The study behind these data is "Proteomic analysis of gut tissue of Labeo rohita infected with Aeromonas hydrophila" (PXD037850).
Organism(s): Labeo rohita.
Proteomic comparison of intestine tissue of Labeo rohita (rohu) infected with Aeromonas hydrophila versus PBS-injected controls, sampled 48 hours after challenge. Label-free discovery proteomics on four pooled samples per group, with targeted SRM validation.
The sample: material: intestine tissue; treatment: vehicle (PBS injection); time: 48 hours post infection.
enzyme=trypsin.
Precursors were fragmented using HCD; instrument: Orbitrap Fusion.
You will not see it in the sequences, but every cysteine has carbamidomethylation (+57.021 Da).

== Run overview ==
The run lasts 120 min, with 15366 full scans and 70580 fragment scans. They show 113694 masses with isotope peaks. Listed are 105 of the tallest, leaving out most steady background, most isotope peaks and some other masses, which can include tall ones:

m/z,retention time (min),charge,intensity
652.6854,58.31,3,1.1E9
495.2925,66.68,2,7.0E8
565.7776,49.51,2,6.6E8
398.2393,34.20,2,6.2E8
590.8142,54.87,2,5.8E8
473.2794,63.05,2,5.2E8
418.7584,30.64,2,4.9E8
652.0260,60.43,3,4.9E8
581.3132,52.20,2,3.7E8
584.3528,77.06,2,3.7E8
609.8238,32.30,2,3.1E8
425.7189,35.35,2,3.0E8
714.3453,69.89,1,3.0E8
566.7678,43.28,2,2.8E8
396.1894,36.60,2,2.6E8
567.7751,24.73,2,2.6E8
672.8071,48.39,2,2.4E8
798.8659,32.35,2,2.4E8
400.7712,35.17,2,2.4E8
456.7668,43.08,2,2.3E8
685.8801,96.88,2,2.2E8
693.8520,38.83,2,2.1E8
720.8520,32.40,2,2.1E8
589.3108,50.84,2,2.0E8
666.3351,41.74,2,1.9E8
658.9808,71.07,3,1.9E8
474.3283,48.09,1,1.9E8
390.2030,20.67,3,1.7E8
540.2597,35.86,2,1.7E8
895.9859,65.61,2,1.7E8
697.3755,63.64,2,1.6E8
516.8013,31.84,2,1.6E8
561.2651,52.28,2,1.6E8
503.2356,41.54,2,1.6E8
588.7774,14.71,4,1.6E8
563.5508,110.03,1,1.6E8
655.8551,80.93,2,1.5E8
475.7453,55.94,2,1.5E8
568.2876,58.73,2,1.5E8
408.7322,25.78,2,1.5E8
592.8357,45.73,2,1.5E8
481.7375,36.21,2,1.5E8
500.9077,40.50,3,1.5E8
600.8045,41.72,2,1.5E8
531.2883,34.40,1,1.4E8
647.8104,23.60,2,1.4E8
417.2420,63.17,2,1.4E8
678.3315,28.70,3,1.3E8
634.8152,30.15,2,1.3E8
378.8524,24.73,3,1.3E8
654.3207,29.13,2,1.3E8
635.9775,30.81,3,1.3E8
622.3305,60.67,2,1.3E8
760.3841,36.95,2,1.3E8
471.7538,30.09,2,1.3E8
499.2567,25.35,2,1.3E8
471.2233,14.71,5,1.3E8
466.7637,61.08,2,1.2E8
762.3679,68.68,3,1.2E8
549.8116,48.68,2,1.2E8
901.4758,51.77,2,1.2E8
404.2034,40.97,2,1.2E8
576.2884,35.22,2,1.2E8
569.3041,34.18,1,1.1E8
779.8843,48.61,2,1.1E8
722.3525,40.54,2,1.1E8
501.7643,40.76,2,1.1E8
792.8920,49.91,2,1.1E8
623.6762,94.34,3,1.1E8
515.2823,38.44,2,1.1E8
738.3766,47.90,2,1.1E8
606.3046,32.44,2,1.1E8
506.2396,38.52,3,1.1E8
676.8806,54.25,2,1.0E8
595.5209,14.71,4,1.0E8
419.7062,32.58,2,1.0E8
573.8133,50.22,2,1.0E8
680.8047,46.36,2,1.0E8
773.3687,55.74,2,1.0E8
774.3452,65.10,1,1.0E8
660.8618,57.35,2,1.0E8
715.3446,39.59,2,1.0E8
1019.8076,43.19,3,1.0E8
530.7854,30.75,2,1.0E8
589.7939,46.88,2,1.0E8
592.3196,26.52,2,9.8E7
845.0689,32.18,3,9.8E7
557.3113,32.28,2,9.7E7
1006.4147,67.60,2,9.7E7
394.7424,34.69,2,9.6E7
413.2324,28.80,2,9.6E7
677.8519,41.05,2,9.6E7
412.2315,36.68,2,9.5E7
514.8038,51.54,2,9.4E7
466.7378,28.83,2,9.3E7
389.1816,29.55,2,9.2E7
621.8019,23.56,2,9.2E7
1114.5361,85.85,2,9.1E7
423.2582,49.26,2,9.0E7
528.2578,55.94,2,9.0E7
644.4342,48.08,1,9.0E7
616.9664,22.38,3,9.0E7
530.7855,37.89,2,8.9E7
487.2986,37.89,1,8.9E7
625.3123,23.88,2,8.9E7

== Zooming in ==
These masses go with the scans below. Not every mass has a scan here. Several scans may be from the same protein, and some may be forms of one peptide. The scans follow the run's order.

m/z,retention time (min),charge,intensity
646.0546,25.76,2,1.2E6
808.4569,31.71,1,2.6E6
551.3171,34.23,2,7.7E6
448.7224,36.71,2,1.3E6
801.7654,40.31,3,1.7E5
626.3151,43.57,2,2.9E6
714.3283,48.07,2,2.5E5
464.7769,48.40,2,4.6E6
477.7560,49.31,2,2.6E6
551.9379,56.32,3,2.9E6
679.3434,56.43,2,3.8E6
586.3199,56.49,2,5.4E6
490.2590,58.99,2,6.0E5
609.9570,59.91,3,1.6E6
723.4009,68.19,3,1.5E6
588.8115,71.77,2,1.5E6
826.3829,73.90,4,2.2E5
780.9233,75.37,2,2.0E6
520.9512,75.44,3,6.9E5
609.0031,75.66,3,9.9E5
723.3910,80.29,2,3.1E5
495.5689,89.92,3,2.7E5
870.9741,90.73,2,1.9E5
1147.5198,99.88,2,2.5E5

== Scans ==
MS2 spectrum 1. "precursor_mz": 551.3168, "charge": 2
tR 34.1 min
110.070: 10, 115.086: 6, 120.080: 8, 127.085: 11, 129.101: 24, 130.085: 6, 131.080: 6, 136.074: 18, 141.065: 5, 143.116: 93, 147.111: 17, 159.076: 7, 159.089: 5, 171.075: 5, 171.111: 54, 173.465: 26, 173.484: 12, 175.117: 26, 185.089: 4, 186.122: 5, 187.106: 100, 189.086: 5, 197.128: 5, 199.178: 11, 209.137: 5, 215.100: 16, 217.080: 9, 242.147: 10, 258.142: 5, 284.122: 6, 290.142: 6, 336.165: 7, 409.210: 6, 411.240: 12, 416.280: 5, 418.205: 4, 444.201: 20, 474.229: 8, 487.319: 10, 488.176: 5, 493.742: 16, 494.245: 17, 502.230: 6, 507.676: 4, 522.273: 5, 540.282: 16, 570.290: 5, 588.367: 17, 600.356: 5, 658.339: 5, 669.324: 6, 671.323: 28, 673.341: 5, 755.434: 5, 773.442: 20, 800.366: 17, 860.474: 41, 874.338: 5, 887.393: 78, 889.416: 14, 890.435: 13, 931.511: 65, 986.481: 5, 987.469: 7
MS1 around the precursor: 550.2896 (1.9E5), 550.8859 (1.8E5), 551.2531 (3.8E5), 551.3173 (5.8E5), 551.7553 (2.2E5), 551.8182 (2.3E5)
Top candidate: AVASGQTAGLVK
Match probability: 99%
From: Inter-alpha-trypsin inhibitor heavy chain H3 (ROHU_036193, A0A498NH74)
Fragment assignments:
* 147.111 = y1
* 416.280 = y4
* 487.319 = y5
* 588.367 = y6
* 773.442 = y8
* 860.474 = y9
* 931.511 = y10
* 171.111 = b2
* 242.147 = b3
* 129.101 = y1-18
* 130.085 = y1-17
* 755.434 = y8-18
* 143.116 = a2
* 258.142 = internal VAS
Likely interfering peptide: DVSEMEHVR, 2+, precursor 551.25. Ions: y1 175.117, b2 215.100, y3 411.240, y4 540.282, y5 671.323, y6 800.366, y7 887.393

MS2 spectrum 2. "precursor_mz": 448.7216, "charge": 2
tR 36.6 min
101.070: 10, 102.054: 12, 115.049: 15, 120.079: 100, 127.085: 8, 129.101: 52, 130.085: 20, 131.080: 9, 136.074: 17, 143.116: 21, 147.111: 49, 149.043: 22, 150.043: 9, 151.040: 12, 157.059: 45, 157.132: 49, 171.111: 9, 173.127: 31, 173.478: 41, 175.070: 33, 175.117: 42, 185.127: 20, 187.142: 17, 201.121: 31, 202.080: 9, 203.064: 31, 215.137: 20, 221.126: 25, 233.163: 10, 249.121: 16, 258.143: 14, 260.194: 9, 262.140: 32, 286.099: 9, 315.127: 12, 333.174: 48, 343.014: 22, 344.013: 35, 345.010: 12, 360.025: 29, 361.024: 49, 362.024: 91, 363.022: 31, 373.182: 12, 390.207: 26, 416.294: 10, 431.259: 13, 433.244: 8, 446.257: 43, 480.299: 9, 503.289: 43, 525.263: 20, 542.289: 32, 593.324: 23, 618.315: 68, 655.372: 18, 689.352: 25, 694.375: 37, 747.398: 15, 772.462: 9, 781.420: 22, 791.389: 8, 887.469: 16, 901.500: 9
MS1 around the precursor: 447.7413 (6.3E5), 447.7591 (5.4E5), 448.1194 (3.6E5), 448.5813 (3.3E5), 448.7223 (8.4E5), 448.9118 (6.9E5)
Top candidate: SDTFIADK
Match probability: 99%
From: Inter-alpha-trypsin inhibitor heavy chain H3 (ROHU_036193, A0A498NH74)
Fragment assignments:
* 147.111 = y1
* 262.140 = y2
* 333.174 = y3
* 446.257 = y4
* 593.324 = y5
* 694.375 = y6
* 203.064 = b2
* 129.101 = y1-18
* 130.085 = y1-17
* 791.389 = y7-18
* 286.099 = b3-18
* 175.070 = a2
* 433.244 = internal TFIA
* 120.079 = immonium F
Likely interfering peptide: KVEGQLADLQSR, 3+, precursor 448.58. Ions: y1 175.117, y3 390.207, y4 503.289, b5 542.289, y5 618.315, b6 655.372, y6 689.352

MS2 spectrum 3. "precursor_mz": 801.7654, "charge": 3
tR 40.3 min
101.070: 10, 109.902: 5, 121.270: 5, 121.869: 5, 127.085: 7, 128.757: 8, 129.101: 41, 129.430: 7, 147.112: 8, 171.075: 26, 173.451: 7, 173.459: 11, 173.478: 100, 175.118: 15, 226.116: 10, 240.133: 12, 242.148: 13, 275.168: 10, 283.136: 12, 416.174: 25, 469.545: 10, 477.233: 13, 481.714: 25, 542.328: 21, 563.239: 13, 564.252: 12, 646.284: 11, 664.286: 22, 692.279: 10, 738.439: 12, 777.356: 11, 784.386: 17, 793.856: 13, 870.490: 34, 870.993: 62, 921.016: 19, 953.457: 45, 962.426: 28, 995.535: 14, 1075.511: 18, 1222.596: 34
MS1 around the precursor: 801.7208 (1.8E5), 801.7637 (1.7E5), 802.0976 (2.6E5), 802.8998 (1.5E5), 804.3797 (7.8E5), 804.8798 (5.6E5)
Top candidate: GDKDFTPAAAQVAHQKPVPAVQK
Match probability: 90%
From: Death-associated 1 (ROHU_014733, A0A498NSA5)
Fragment assignments:
* 147.112 = y1
* 275.168 = y2
* 542.328 = y5
* 738.439 = y7
* 870.490 = y17^2+
* 921.016 = y18^2+
* 416.174 = b4
* 563.239 = b5
* 664.286 = b6
* 129.101 = y1-18
* 283.136 = b3-18
* 646.284 = b6-18
* 240.133 = internal PAA
* 101.070 = immonium Q
* 870.993 = y17^2+ iso1

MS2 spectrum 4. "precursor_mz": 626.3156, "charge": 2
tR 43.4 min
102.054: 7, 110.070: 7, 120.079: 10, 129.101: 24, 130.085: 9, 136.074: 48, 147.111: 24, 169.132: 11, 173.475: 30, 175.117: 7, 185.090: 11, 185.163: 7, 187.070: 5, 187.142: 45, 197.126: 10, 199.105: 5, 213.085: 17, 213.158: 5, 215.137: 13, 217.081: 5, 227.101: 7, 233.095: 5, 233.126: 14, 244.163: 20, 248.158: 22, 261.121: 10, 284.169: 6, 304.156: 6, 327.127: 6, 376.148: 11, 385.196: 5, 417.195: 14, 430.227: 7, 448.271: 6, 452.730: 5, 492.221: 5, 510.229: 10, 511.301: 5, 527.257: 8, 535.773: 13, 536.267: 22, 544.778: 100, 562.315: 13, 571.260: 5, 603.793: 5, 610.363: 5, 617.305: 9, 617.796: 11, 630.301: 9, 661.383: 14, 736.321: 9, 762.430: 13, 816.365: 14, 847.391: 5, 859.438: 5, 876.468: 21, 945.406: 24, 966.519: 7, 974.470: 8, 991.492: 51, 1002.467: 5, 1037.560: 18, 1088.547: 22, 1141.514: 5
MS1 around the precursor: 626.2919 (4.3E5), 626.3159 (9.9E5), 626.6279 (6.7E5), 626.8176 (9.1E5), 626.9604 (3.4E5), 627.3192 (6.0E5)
Top candidate: YPDNTVNSLTK
Match probability: 99%
From: Inter-alpha-trypsin inhibitor heavy chain H3 (ROHU_036193, A0A498NH74)
Fragment assignments:
* 147.111 = y1
* 248.158 = y2
* 448.271 = y4
* 562.315 = y5
* 661.383 = y6
* 762.430 = y7
* 876.468 = y8
* 991.492 = y9
* 1088.547 = y10
* 544.778 = y10^2+
* 261.121 = b2
* 376.148 = b3
* 129.101 = y1-18
* 130.085 = y1-17
* 859.438 = y8-17
* 430.227 = y8-17^2+
* 974.470 = y9-17
* 535.773 = y10-18^2+
* 536.267 = y10-17^2+
* 233.126 = a2
* 617.305 = prec-18^2+
* 617.796 = prec-17^2+
* 185.090 = internal PD-28
* 187.142 = internal LT-28
* 197.126 = internal LT-18
* 213.085 = internal PD
* 215.137 = internal LT
* 327.127 = internal PDN
* 136.074 = immonium Y
Likely interfering peptide: SM[Oxidation]KFPEPVEGEAEGEPK, 3+, precursor 626.29. Ions: y2 244.163, b4 510.229, y6 630.301, y8 816.365, y9 945.406

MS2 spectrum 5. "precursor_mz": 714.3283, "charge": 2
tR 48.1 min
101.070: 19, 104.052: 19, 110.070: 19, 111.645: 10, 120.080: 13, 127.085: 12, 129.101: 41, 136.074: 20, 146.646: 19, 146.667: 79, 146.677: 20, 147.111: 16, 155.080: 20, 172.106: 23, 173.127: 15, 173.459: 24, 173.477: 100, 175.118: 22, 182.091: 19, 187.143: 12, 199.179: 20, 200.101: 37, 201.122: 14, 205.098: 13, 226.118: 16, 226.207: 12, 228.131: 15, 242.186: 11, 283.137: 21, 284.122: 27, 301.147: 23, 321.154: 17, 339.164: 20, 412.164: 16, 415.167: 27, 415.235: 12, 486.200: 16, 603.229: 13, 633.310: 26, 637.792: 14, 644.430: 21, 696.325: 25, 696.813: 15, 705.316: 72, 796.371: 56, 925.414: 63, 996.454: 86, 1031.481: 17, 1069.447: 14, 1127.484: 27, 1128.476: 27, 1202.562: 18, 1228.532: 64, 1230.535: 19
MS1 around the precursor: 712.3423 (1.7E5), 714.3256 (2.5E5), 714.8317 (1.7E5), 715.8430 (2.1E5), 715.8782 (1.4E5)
Top candidate: QATMAEYEETVR
Match probability: 99%
From: Alpha-aminoadipic semialdehyde dehydrogenase (H4Q32_024149, A0ABQ8KYT1)
Fragment assignments:
* 175.118 = y1
* 633.310 = y5
* 796.371 = y6
* 925.414 = y7
* 996.454 = y8
* 1127.484 = y9
* 1228.532 = y10
* 200.101 = b2
* 301.147 = b3
* 182.091 = b2-18
* 283.137 = b3-18
* 284.122 = b3-17
* 415.167 = b4-17
* 486.200 = b5-17
* 101.070 = a1
* 172.106 = a2
* 705.316 = prec-18^2+
* 173.127 = internal TV-28
* 201.122 = internal TV
* 104.052 = immonium M
* 136.074 = immonium Y

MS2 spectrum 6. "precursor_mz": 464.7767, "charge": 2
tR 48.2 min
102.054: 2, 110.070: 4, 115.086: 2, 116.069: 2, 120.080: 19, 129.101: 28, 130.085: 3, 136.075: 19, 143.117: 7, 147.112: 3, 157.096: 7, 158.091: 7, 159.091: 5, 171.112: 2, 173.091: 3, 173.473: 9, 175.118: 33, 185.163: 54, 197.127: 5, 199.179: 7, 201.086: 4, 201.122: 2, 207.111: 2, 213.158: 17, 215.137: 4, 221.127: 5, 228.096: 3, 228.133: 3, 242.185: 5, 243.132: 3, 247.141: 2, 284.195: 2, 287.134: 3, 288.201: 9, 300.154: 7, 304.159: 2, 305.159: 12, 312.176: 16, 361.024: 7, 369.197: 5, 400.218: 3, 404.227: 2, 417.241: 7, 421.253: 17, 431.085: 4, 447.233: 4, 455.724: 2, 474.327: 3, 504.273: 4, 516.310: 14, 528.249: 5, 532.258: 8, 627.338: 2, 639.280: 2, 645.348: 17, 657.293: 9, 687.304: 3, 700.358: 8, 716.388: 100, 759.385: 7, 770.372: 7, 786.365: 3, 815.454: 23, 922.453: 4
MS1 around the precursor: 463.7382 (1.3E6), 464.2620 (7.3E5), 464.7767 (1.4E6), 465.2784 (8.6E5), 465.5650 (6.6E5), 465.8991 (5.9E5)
Top candidate: IVAEVLER
Match probability: 99%
From: Alpha-aminoadipic semialdehyde dehydrogenase (H4Q32_024149, A0ABQ8KYT1)
Fragment assignments:
* 175.118 = y1
* 304.159 = y2
* 417.241 = y3
* 516.310 = y4
* 645.348 = y5
* 716.388 = y6
* 815.454 = y7
* 213.158 = b2
* 284.195 = b3
* 158.091 = y1-17
* 287.134 = y2-17
* 400.218 = y3-17
* 627.338 = y5-18
* 185.163 = a2
* 143.117 = internal VA-28
* 171.112 = internal VA
* 173.091 = internal AE-28
* 201.086 = internal AE
* 215.137 = internal LE-28
* 243.132 = internal LE
* 300.154 = internal VAE
* 102.054 = immonium E
Likely interfering peptide: GGLSSAYNLYGHR, 3+, precursor 465.57. Ions: b3 228.133, y2 312.176, y3 369.197, y4 532.258, y6 759.385

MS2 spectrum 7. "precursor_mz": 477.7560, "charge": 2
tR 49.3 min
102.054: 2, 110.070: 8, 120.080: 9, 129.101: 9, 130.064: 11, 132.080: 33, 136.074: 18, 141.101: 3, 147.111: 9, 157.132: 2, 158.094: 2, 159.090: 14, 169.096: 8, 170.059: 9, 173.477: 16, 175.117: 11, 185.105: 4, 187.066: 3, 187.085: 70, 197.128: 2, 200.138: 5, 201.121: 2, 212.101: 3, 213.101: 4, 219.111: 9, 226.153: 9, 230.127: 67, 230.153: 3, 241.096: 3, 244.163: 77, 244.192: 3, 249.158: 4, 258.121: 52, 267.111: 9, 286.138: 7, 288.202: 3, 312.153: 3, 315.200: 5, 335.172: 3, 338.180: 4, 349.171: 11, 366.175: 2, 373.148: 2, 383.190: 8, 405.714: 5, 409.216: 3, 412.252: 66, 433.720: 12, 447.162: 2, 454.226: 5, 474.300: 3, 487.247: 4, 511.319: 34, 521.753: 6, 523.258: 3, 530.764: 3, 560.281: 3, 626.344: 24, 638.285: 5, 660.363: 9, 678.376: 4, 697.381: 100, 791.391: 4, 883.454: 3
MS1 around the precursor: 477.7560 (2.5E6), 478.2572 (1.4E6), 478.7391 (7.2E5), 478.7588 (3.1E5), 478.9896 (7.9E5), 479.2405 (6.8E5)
Top candidate: AWADVPAPK
Match probability: 99%
From: Alpha-aminoadipic semialdehyde dehydrogenase (H4Q32_024149, A0ABQ8KYT1)
Fragment assignments:
* 147.111 = y1
* 244.163 = y2
* 315.200 = y3
* 412.252 = y4
* 511.319 = y5
* 626.344 = y6
* 697.381 = y7
* 883.454 = y8
* 258.121 = b2
* 129.101 = y1-18
* 226.153 = y2-18
* 433.720 = y8-17^2+
* 230.127 = a2
* 141.101 = internal PA-28
* 169.096 = internal PA
* 197.128 = internal VP
* 286.138 = internal ADV
* 312.153 = internal DVP
* 373.148 = internal WAD
* 383.190 = internal ADVP
* 159.090 = immonium W
Likely interfering peptide: HEVPPHIYSITDNAYR, 4+, precursor 478.74. Ions: y1 175.117, y2 338.180, b3 366.175, y3 409.216, y4 523.258, b5 560.281, y5 638.285

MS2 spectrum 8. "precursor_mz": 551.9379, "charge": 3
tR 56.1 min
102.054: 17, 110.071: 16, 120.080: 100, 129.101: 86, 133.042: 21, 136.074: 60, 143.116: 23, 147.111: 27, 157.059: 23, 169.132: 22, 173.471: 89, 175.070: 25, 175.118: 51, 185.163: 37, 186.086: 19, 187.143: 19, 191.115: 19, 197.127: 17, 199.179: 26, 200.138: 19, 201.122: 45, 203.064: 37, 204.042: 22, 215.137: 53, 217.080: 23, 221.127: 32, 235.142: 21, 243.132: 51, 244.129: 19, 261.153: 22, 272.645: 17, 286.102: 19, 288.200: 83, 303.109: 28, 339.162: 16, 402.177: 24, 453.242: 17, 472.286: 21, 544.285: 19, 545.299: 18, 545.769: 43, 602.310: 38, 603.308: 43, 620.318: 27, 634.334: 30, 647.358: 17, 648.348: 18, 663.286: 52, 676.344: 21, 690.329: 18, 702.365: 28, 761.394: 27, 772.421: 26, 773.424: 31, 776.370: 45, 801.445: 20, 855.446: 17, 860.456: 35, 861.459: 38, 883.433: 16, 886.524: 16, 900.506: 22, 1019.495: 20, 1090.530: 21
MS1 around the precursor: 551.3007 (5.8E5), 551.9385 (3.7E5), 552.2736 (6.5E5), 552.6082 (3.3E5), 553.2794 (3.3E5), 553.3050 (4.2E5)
Against scan 2, the neutral mass is about 757.36 Da heavier. Shared peaks include scan 2's b2. Shifted by that mass: scan 2's y2 to 1019.495 (y8 here), y3 to 1090.530 (y9 here).
Top candidate: SDTFIADKLTEEER
Match probability: 99%
From: Inter-alpha-trypsin inhibitor heavy chain H3 (ROHU_036193, A0A498NH74)
Fragment assignments:
* 175.118 = y1
* 663.286 = y5
* 776.370 = y6
* 1019.495 = y8
* 1090.530 = y9
* 545.769 = y9^2+
* 602.310 = y10^2+
* 203.064 = b2
* 286.102 = b3-18
* 175.070 = a2
* 102.054 = immonium E
* 120.080 = immonium F

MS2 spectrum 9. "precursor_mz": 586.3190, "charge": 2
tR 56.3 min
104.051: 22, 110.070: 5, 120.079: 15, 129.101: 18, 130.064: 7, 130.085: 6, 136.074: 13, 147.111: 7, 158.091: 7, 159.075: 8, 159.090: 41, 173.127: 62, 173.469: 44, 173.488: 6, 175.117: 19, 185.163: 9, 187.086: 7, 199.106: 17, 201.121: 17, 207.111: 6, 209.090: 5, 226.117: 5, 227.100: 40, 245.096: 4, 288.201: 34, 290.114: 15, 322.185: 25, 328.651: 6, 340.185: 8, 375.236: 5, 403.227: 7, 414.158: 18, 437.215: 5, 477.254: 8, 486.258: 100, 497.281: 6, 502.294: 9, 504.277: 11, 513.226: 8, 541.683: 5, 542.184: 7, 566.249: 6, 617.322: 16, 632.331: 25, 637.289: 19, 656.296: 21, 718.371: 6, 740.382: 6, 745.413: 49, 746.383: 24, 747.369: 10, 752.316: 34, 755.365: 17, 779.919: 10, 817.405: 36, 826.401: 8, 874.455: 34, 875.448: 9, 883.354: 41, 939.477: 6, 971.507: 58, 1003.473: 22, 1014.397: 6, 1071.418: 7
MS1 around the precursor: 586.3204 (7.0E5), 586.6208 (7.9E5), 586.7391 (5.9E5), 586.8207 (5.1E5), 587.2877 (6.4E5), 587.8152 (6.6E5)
Top candidate: SLPEIQESIR
Match probability: 99%
From: Inter-alpha-trypsin inhibitor heavy chain H3 (ROHU_036193, A0A498NH74)
Fragment assignments:
* 175.117 = y1
* 288.201 = y2
* 375.236 = y3
* 504.277 = y4
* 632.331 = y5
* 745.413 = y6
* 874.455 = y7
* 971.507 = y8
* 486.258 = y8^2+
* 201.121 = b2
* 158.091 = y1-17
* 477.254 = y8-18^2+
* 173.127 = a2
* 340.185 = internal LPE

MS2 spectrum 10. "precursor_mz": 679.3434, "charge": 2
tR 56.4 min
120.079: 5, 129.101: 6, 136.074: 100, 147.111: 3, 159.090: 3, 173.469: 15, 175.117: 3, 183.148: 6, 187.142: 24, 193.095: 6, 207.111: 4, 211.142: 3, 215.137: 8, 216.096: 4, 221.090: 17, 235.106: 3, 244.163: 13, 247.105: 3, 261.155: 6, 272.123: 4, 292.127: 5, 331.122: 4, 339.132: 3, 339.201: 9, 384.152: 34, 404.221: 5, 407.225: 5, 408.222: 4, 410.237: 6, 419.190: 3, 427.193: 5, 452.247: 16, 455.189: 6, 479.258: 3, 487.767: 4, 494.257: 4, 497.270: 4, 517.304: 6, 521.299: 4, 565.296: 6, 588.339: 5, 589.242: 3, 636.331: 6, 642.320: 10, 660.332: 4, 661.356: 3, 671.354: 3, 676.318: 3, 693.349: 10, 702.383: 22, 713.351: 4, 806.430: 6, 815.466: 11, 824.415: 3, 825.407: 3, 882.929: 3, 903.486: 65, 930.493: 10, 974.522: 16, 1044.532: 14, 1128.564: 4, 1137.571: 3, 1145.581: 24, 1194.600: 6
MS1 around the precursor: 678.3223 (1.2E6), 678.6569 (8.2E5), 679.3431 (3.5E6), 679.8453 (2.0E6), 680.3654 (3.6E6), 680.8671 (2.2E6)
Top candidate: YGYAPIQASYPK
Match probability: 99%
From: Inter-alpha-trypsin inhibitor heavy chain H3 (ROHU_036193, A0A498NH74)
Fragment assignments:
* 147.111 = y1
* 244.163 = y2
* 407.225 = y3
* 494.257 = y4
* 565.296 = y5
* 693.349 = y6
* 806.430 = y7
* 903.486 = y8
* 452.247 = y8^2+
* 974.522 = y9
* 487.767 = y9^2+
* 1194.600 = y11
* 221.090 = b2
* 384.152 = b3
* 455.189 = b4
* 129.101 = y1-18
* 676.318 = y6-17
* 193.095 = a2
* 427.193 = a4
* 183.148 = internal PI-28
* 207.111 = internal YA-28
* 211.142 = internal PI
* 235.106 = internal YA
* 292.127 = internal GYA
* 339.201 = internal PIQ
* 410.237 = internal APIQ
* 419.190 = internal ASYP
* 497.270 = internal PIQAS
* 660.332 = internal PIQASY
* 136.074 = immonium Y

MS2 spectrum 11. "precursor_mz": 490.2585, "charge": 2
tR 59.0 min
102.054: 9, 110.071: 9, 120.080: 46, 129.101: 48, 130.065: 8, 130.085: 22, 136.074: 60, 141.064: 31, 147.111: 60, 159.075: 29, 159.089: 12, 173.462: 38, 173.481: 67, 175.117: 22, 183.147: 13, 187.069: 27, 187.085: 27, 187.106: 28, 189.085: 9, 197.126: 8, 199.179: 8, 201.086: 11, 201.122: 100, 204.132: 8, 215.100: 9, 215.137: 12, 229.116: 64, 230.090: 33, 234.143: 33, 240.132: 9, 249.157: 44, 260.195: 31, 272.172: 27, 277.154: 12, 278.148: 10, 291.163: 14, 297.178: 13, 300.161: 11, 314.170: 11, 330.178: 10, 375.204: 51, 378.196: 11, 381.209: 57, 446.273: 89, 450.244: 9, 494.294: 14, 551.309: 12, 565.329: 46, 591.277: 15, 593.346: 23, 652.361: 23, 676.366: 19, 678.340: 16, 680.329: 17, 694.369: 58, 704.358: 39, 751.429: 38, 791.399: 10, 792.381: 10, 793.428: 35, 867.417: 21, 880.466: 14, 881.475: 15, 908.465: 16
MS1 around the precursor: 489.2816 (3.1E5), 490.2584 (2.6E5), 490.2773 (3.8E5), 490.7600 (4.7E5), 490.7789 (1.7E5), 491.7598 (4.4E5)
Top candidate: ADVEAIFSK
Match probability: 99%
From: Heterogeneous nuclear ribonucleoprotein C (H4Q32_028105, A0ABQ8MJX2)
Fragment assignments:
* 147.111 = y1
* 234.143 = y2
* 381.209 = y3
* 494.294 = y4
* 565.329 = y5
* 694.369 = y6
* 908.465 = y8
* 187.069 = b2
* 129.101 = y1-18
* 130.085 = y1-17
* 676.366 = y6-18
* 159.075 = a2
* 314.170 = internal EAI
* 102.054 = immonium E
* 120.080 = immonium F
Likely interfering peptide: VEVTFLSGK, 2+, precursor 490.28. Ions: y2 204.132, b2 229.116, y3 291.163, y6 652.361, y7 751.429, y8 880.466

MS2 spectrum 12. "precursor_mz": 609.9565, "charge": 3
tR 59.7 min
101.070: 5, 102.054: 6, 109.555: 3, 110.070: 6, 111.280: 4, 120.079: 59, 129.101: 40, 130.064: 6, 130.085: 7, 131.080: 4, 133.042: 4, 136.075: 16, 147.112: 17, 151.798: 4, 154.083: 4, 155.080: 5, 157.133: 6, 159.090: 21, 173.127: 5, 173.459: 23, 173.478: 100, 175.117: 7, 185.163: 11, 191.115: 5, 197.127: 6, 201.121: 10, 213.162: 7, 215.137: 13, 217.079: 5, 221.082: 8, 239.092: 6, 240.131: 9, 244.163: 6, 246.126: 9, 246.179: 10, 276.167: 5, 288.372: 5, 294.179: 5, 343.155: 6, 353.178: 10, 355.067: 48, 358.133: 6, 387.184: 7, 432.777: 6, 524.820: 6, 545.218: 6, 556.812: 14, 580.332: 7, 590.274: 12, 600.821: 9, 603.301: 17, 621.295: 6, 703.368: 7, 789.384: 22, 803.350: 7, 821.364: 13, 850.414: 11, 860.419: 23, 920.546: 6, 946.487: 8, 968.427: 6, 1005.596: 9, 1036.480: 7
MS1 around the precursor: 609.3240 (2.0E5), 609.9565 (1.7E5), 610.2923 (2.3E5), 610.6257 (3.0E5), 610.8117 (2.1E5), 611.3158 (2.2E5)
Top candidate: FKTEDEAFAWNNEVK
Match probability: 99%
From: Alpha-aminoadipic semialdehyde dehydrogenase (H4Q32_024149, A0ABQ8KYT1)
Fragment assignments:
* 147.112 = y1
* 246.179 = y2
* 603.301 = y5
* 789.384 = y6
* 860.419 = y7
* 276.167 = b2
* 821.364 = b7
* 968.427 = b8
* 129.101 = y1-18
* 130.085 = y1-17
* 803.350 = b7-18
* 358.133 = internal NNE
* 102.054 = immonium E
* 120.079 = immonium F
* 159.090 = immonium W

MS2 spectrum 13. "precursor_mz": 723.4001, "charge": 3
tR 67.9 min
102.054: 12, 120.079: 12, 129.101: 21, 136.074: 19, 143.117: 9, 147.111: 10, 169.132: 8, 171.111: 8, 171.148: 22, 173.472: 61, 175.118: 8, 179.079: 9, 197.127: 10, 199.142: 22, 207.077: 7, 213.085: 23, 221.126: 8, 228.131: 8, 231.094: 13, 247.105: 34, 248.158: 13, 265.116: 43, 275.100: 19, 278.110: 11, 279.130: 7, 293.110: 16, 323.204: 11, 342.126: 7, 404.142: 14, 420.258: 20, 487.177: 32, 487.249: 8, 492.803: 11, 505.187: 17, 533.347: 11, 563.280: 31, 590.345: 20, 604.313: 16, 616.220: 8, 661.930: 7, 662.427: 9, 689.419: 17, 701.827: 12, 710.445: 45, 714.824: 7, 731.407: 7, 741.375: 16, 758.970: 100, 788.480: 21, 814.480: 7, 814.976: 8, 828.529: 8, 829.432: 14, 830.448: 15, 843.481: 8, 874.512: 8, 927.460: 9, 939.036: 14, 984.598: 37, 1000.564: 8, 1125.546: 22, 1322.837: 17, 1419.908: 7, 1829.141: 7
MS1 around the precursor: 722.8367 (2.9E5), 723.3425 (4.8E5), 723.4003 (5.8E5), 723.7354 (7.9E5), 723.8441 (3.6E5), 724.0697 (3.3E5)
Top candidate: EYETEPPPKLPVVVSGVVTK
Match probability: 99%
From: Death-associated 1 (ROHU_014733, A0A498NSA5)
Fragment assignments:
* 147.111 = y1
* 248.158 = y2
* 590.345 = y6
* 689.419 = y7
* 788.480 = y8
* 984.598 = y10
* 492.803 = y10^2+
* 1322.837 = y13
* 710.445 = y14^2+
* 758.970 = y15^2+
* 293.110 = b2
* 129.101 = y1-18
* 814.480 = y16-18^2+
* 814.976 = y16-17^2+
* 275.100 = b2-18
* 404.142 = b3-18
* 505.187 = b4-18
* 102.054 = a1
* 265.116 = a2
* 169.132 = internal PV-28
* 171.148 = internal VV-28
* 197.127 = internal PV
* 199.142 = internal VV
* 213.085 = internal ET-18
* 231.094 = internal ET
* 323.204 = internal PPK
* 420.258 = internal PPPK
* 136.074 = immonium Y

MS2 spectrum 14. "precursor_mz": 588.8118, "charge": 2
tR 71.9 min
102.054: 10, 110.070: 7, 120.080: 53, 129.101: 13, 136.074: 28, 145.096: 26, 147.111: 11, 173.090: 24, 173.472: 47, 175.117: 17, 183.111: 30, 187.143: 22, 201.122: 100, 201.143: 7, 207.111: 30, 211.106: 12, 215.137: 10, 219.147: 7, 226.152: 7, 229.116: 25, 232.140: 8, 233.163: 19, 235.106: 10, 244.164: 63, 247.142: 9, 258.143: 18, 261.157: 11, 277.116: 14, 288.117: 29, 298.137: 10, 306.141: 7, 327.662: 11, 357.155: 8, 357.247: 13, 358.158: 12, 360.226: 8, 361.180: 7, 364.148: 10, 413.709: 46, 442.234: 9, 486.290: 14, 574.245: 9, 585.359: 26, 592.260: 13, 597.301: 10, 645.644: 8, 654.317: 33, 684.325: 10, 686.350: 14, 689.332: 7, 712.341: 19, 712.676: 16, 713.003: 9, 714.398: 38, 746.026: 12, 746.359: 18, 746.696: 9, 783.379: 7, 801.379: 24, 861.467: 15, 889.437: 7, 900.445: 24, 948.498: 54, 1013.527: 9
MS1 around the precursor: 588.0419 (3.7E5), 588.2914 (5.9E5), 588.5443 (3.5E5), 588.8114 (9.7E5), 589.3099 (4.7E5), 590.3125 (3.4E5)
Top candidate: EVSFEVELPK
Match probability: 99%
From: Inter-alpha-trypsin inhibitor heavy chain H3 (ROHU_036193, A0A498NH74)
Fragment assignments:
* 147.111 = y1
* 244.164 = y2
* 357.247 = y3
* 486.290 = y4
* 585.359 = y5
* 714.398 = y6
* 861.467 = y7
* 948.498 = y8
* 229.116 = b2
* 592.260 = b5
* 129.101 = y1-18
* 226.152 = y2-18
* 211.106 = b2-18
* 298.137 = b3-18
* 574.245 = b5-18
* 102.054 = a1
* 201.122 = a2
* 358.158 = internal EVE
* 364.148 = internal SFE
* 120.080 = immonium F

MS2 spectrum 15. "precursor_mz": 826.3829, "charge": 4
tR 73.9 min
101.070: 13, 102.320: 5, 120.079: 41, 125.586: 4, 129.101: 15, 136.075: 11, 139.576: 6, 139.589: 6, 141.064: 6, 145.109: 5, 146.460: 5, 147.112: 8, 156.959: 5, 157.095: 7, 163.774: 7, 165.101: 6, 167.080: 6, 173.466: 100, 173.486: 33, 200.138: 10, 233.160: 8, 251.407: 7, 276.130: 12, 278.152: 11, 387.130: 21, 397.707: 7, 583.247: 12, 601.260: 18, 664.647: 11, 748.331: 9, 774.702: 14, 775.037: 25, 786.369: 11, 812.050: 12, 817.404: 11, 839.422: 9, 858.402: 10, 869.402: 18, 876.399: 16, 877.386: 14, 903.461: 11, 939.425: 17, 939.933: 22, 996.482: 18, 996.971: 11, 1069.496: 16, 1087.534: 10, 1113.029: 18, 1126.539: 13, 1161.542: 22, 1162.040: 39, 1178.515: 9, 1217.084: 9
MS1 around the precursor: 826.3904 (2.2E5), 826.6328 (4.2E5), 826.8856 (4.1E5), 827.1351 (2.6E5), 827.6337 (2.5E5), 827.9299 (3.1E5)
Top candidate: unassigned

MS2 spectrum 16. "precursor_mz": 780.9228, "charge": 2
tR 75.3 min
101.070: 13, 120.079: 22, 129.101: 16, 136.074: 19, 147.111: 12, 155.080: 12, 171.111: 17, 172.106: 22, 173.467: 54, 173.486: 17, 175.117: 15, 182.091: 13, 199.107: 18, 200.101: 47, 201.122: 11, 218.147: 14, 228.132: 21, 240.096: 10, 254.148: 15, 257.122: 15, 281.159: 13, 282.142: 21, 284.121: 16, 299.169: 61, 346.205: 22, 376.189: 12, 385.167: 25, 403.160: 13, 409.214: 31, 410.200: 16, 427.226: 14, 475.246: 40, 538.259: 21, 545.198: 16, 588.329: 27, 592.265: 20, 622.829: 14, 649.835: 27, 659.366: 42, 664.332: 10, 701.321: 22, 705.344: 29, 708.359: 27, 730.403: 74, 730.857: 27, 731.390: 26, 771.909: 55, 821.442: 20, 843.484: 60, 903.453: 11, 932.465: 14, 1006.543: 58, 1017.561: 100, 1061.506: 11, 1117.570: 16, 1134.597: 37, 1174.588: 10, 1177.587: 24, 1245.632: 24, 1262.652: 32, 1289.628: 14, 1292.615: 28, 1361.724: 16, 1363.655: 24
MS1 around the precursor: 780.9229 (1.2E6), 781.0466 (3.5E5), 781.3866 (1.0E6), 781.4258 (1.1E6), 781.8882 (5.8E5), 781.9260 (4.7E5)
Top candidate: QAVQQYLAAIEQAK
Match probability: 99%
From: Alpha-aminoadipic semialdehyde dehydrogenase (H4Q32_024149, A0ABQ8KYT1)
Fragment assignments:
* 147.111 = y1
* 218.147 = y2
* 346.205 = y3
* 475.246 = y4
* 588.329 = y5
* 659.366 = y6
* 730.403 = y7
* 843.484 = y8
* 1006.543 = y9
* 1134.597 = y10
* 1262.652 = y11
* 1361.724 = y12
* 200.101 = b2
* 299.169 = b3
* 427.226 = b4
* 129.101 = y1-18
* 201.122 = y2-17
* 1117.570 = y10-17
* 1245.632 = y11-17
* 622.829 = y11-18^2+
* 182.091 = b2-18
* 281.159 = b3-18
* 282.142 = b3-17
* 409.214 = b4-18
* 410.200 = b4-17
* 538.259 = b5-17
* 701.321 = b6-17
* 101.070 = a1
* 172.106 = a2
* 771.909 = prec-18^2+
* 171.111 = internal AV
* 228.132 = internal VQ
* 257.122 = internal QQ
* 136.074 = immonium Y
Likely interfering peptide: TPADCPVIAIDSFR, 2+, precursor 781.39. Ions: y1 175.117, b2 199.107, b4 385.167, b5 545.198, y6 708.359, y7 821.442, y9 1017.561, y10 1177.587, y11 1292.615, y12 1363.655

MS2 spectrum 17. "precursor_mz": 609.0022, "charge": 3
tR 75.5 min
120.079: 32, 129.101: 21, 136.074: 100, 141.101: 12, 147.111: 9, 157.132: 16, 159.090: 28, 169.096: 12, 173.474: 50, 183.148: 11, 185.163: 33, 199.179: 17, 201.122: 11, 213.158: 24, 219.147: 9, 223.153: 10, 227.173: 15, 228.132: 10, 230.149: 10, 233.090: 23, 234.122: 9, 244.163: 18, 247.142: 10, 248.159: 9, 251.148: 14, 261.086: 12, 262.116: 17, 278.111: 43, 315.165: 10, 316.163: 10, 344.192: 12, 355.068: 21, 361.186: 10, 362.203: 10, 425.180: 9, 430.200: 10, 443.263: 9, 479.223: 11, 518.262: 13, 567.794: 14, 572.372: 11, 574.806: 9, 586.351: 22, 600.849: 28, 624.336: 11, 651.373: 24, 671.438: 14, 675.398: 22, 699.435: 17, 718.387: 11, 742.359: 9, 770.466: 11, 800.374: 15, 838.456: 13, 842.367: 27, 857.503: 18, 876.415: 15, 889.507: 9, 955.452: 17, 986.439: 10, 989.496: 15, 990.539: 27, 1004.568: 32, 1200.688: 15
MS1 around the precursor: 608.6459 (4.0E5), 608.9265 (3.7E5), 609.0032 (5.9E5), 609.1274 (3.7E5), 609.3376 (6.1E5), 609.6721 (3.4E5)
Top candidate: YNFVTPLTSMVVTKPK
Match probability: 99%
From: Inter-alpha-trypsin inhibitor heavy chain H3 (ROHU_036193, A0A498NH74)
Fragment assignments:
* 147.111 = y1
* 244.163 = y2
* 572.372 = y5
* 671.438 = y6
* 889.507 = y8
* 1200.688 = y11
* 600.849 = y11^2+
* 651.373 = y12^2+
* 278.111 = b2
* 425.180 = b3
* 129.101 = y1-18
* 261.086 = b2-17
* 361.186 = internal NFV
* 120.079 = immonium F
* 136.074 = immonium Y

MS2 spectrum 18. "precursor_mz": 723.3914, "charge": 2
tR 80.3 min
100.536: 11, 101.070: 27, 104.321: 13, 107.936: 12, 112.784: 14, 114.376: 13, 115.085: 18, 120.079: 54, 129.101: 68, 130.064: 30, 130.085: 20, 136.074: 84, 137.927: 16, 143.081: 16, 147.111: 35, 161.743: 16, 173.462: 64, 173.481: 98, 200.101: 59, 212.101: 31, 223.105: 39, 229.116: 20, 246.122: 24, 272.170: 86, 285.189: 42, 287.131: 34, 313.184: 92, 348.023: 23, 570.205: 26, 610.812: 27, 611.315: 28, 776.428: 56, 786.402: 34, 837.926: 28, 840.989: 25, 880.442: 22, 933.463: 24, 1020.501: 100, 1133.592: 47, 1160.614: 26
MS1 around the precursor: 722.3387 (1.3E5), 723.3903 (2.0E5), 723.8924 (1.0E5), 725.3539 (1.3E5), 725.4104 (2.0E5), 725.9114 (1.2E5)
Top candidate: [Carbamyl]-VGLLSFTGSTHVGK
Match probability: 85%
From: Alpha-aminoadipic semialdehyde dehydrogenase (H4Q32_024149, A0ABQ8KYT1)
Fragment assignments:
* 147.111 = y1
* 786.402 = y8
* 933.463 = y9
* 1020.501 = y10
* 1133.592 = y11
* 143.081 = b1
* 200.101 = b2
* 313.184 = b3
* 129.101 = y1-18
* 130.085 = y1-17
* 611.315 = y6-17
* 115.085 = a1
* 285.189 = a3
* 120.079 = immonium F

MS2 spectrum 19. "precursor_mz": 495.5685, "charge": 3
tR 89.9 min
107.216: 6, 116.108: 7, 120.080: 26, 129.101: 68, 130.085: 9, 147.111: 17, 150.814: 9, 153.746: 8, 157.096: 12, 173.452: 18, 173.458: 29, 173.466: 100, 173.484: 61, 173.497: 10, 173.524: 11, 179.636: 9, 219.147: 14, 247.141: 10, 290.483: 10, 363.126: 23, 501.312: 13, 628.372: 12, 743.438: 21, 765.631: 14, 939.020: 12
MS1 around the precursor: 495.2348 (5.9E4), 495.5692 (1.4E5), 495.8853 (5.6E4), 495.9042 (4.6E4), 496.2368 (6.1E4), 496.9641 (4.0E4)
Top candidate: no reliable match

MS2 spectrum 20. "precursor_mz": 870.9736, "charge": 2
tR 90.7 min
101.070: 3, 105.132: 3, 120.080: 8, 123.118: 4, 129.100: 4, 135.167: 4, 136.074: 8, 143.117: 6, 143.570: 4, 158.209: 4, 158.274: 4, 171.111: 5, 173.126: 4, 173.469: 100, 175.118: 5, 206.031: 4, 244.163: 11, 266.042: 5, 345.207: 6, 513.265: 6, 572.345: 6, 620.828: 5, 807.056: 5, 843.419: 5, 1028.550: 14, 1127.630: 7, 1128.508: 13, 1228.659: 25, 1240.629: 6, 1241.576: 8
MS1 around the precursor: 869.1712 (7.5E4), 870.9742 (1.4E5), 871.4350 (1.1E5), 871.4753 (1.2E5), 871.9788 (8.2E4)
Top candidate: GIENVTVEDLVAGVTPK
Match probability: 99%
From: Transcription and mRNA export factor ENY2 (ENY2, A0ABQ8LWJ9)
Fragment assignments:
* 244.163 = y2
* 345.207 = y3
* 572.345 = y6
* 1028.550 = y10
* 1127.630 = y11
* 1228.659 = y12
* 171.111 = b2
* 513.265 = b5
* 1240.629 = b12
* 129.100 = y1-18
* 143.117 = a2

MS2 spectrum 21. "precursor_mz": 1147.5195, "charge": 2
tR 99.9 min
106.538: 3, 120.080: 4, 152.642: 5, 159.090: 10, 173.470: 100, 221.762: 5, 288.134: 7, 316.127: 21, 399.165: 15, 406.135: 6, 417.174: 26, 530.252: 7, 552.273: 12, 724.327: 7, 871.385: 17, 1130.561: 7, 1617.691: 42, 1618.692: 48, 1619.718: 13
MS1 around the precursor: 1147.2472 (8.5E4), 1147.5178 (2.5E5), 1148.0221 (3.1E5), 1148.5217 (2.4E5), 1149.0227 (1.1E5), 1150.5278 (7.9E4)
Top candidate: WETIFPDEEYIFGDFTER
Match probability: 90%
From: Inter-alpha-trypsin inhibitor heavy chain H3 (ROHU_036193, A0A498NH74)
Fragment assignments:
* 552.273 = y4
* 871.385 = y7
* 1617.691 = y13
* 316.127 = b2
* 417.174 = b3
* 530.252 = b4
* 399.165 = b3-18
* 288.134 = a2
* 120.080 = immonium F
* 159.090 = immonium W
* 1618.692 = y13 iso1

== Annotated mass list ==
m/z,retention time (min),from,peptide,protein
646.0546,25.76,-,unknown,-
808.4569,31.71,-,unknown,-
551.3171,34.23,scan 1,AVASGQTAGLVK,Inter-alpha-trypsin inhibitor heavy chain H3 (A0A498NH74)
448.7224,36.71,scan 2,SDTFIADK,Inter-alpha-trypsin inhibitor heavy chain H3 (A0A498NH74)
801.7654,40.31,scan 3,GDKDFTPAAAQVAHQKPVPAVQK,Death-associated 1 (A0A498NSA5)
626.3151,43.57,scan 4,YPDNTVNSLTK,Inter-alpha-trypsin inhibitor heavy chain H3 (A0A498NH74)
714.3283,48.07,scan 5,QATMAEYEETVR,Alpha-aminoadipic semialdehyde dehydrogenase (A0ABQ8KYT1)
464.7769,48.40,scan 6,IVAEVLER,Alpha-aminoadipic semialdehyde dehydrogenase (A0ABQ8KYT1)
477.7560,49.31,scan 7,AWADVPAPK,Alpha-aminoadipic semialdehyde dehydrogenase (A0ABQ8KYT1)
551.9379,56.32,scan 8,SDTFIADKLTEEER,Inter-alpha-trypsin inhibitor heavy chain H3 (A0A498NH74)
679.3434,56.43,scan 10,YGYAPIQASYPK,Inter-alpha-trypsin inhibitor heavy chain H3 (A0A498NH74)
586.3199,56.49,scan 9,SLPEIQESIR,Inter-alpha-trypsin inhibitor heavy chain H3 (A0A498NH74)
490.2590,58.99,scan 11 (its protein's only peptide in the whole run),ADVEAIFSK,Heterogeneous nuclear ribonucleoprotein C (A0ABQ8MJX2) (rests on one peptide)
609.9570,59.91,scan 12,FKTEDEAFAWNNEVK,Alpha-aminoadipic semialdehyde dehydrogenase (A0ABQ8KYT1)
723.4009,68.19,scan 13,EYETEPPPKLPVVVSGVVTK,Death-associated 1 (A0A498NSA5)
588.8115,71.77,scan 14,EVSFEVELPK,Inter-alpha-trypsin inhibitor heavy chain H3 (A0A498NH74)
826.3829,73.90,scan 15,unknown,-
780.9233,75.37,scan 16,QAVQQYLAAIEQAK,Alpha-aminoadipic semialdehyde dehydrogenase (A0ABQ8KYT1)
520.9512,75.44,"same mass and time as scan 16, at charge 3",QAVQQYLAAIEQAK,Alpha-aminoadipic semialdehyde dehydrogenase (A0ABQ8KYT1)
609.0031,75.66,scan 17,YNFVTPLTSMVVTKPK,Inter-alpha-trypsin inhibitor heavy chain H3 (A0A498NH74)
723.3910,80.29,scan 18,[Carbamyl]-VGLLSFTGSTHVGK,Alpha-aminoadipic semialdehyde dehydrogenase (A0ABQ8KYT1)
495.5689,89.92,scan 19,unknown,-
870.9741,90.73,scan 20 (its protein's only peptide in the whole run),GIENVTVEDLVAGVTPK,ENY2 (rests on one peptide)
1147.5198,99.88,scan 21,WETIFPDEEYIFGDFTER,Inter-alpha-trypsin inhibitor heavy chain H3 (A0A498NH74)

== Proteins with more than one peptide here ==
- Scans 1, 2, 4, 8, 9, 10, 14, 17 and 21: 9 peptides of Inter-alpha-trypsin inhibitor heavy chain H3 (ROHU_036193, A0A498NH74). These scans cover residues 811-820, 853-864, 1099-1108, 1166-1176, 1227-1244, 1280-1295, 1300-1313 and 1319-1330 of its 1584 residues.
- Scans 3 and 13: 2 peptides of Death-associated 1 (ROHU_014733, A0A498NSA5). These scans cover residues 47-89 of its 105 residues.
- Scans 5, 6, 7, 12, 16 and 18: 6 peptides of Alpha-aminoadipic semialdehyde dehydrogenase (H4Q32_024149, A0ABQ8KYT1). These scans cover residues 213-224, 232-240, 364-371, 398-411, 537-550 and 599-613 of its 751 residues.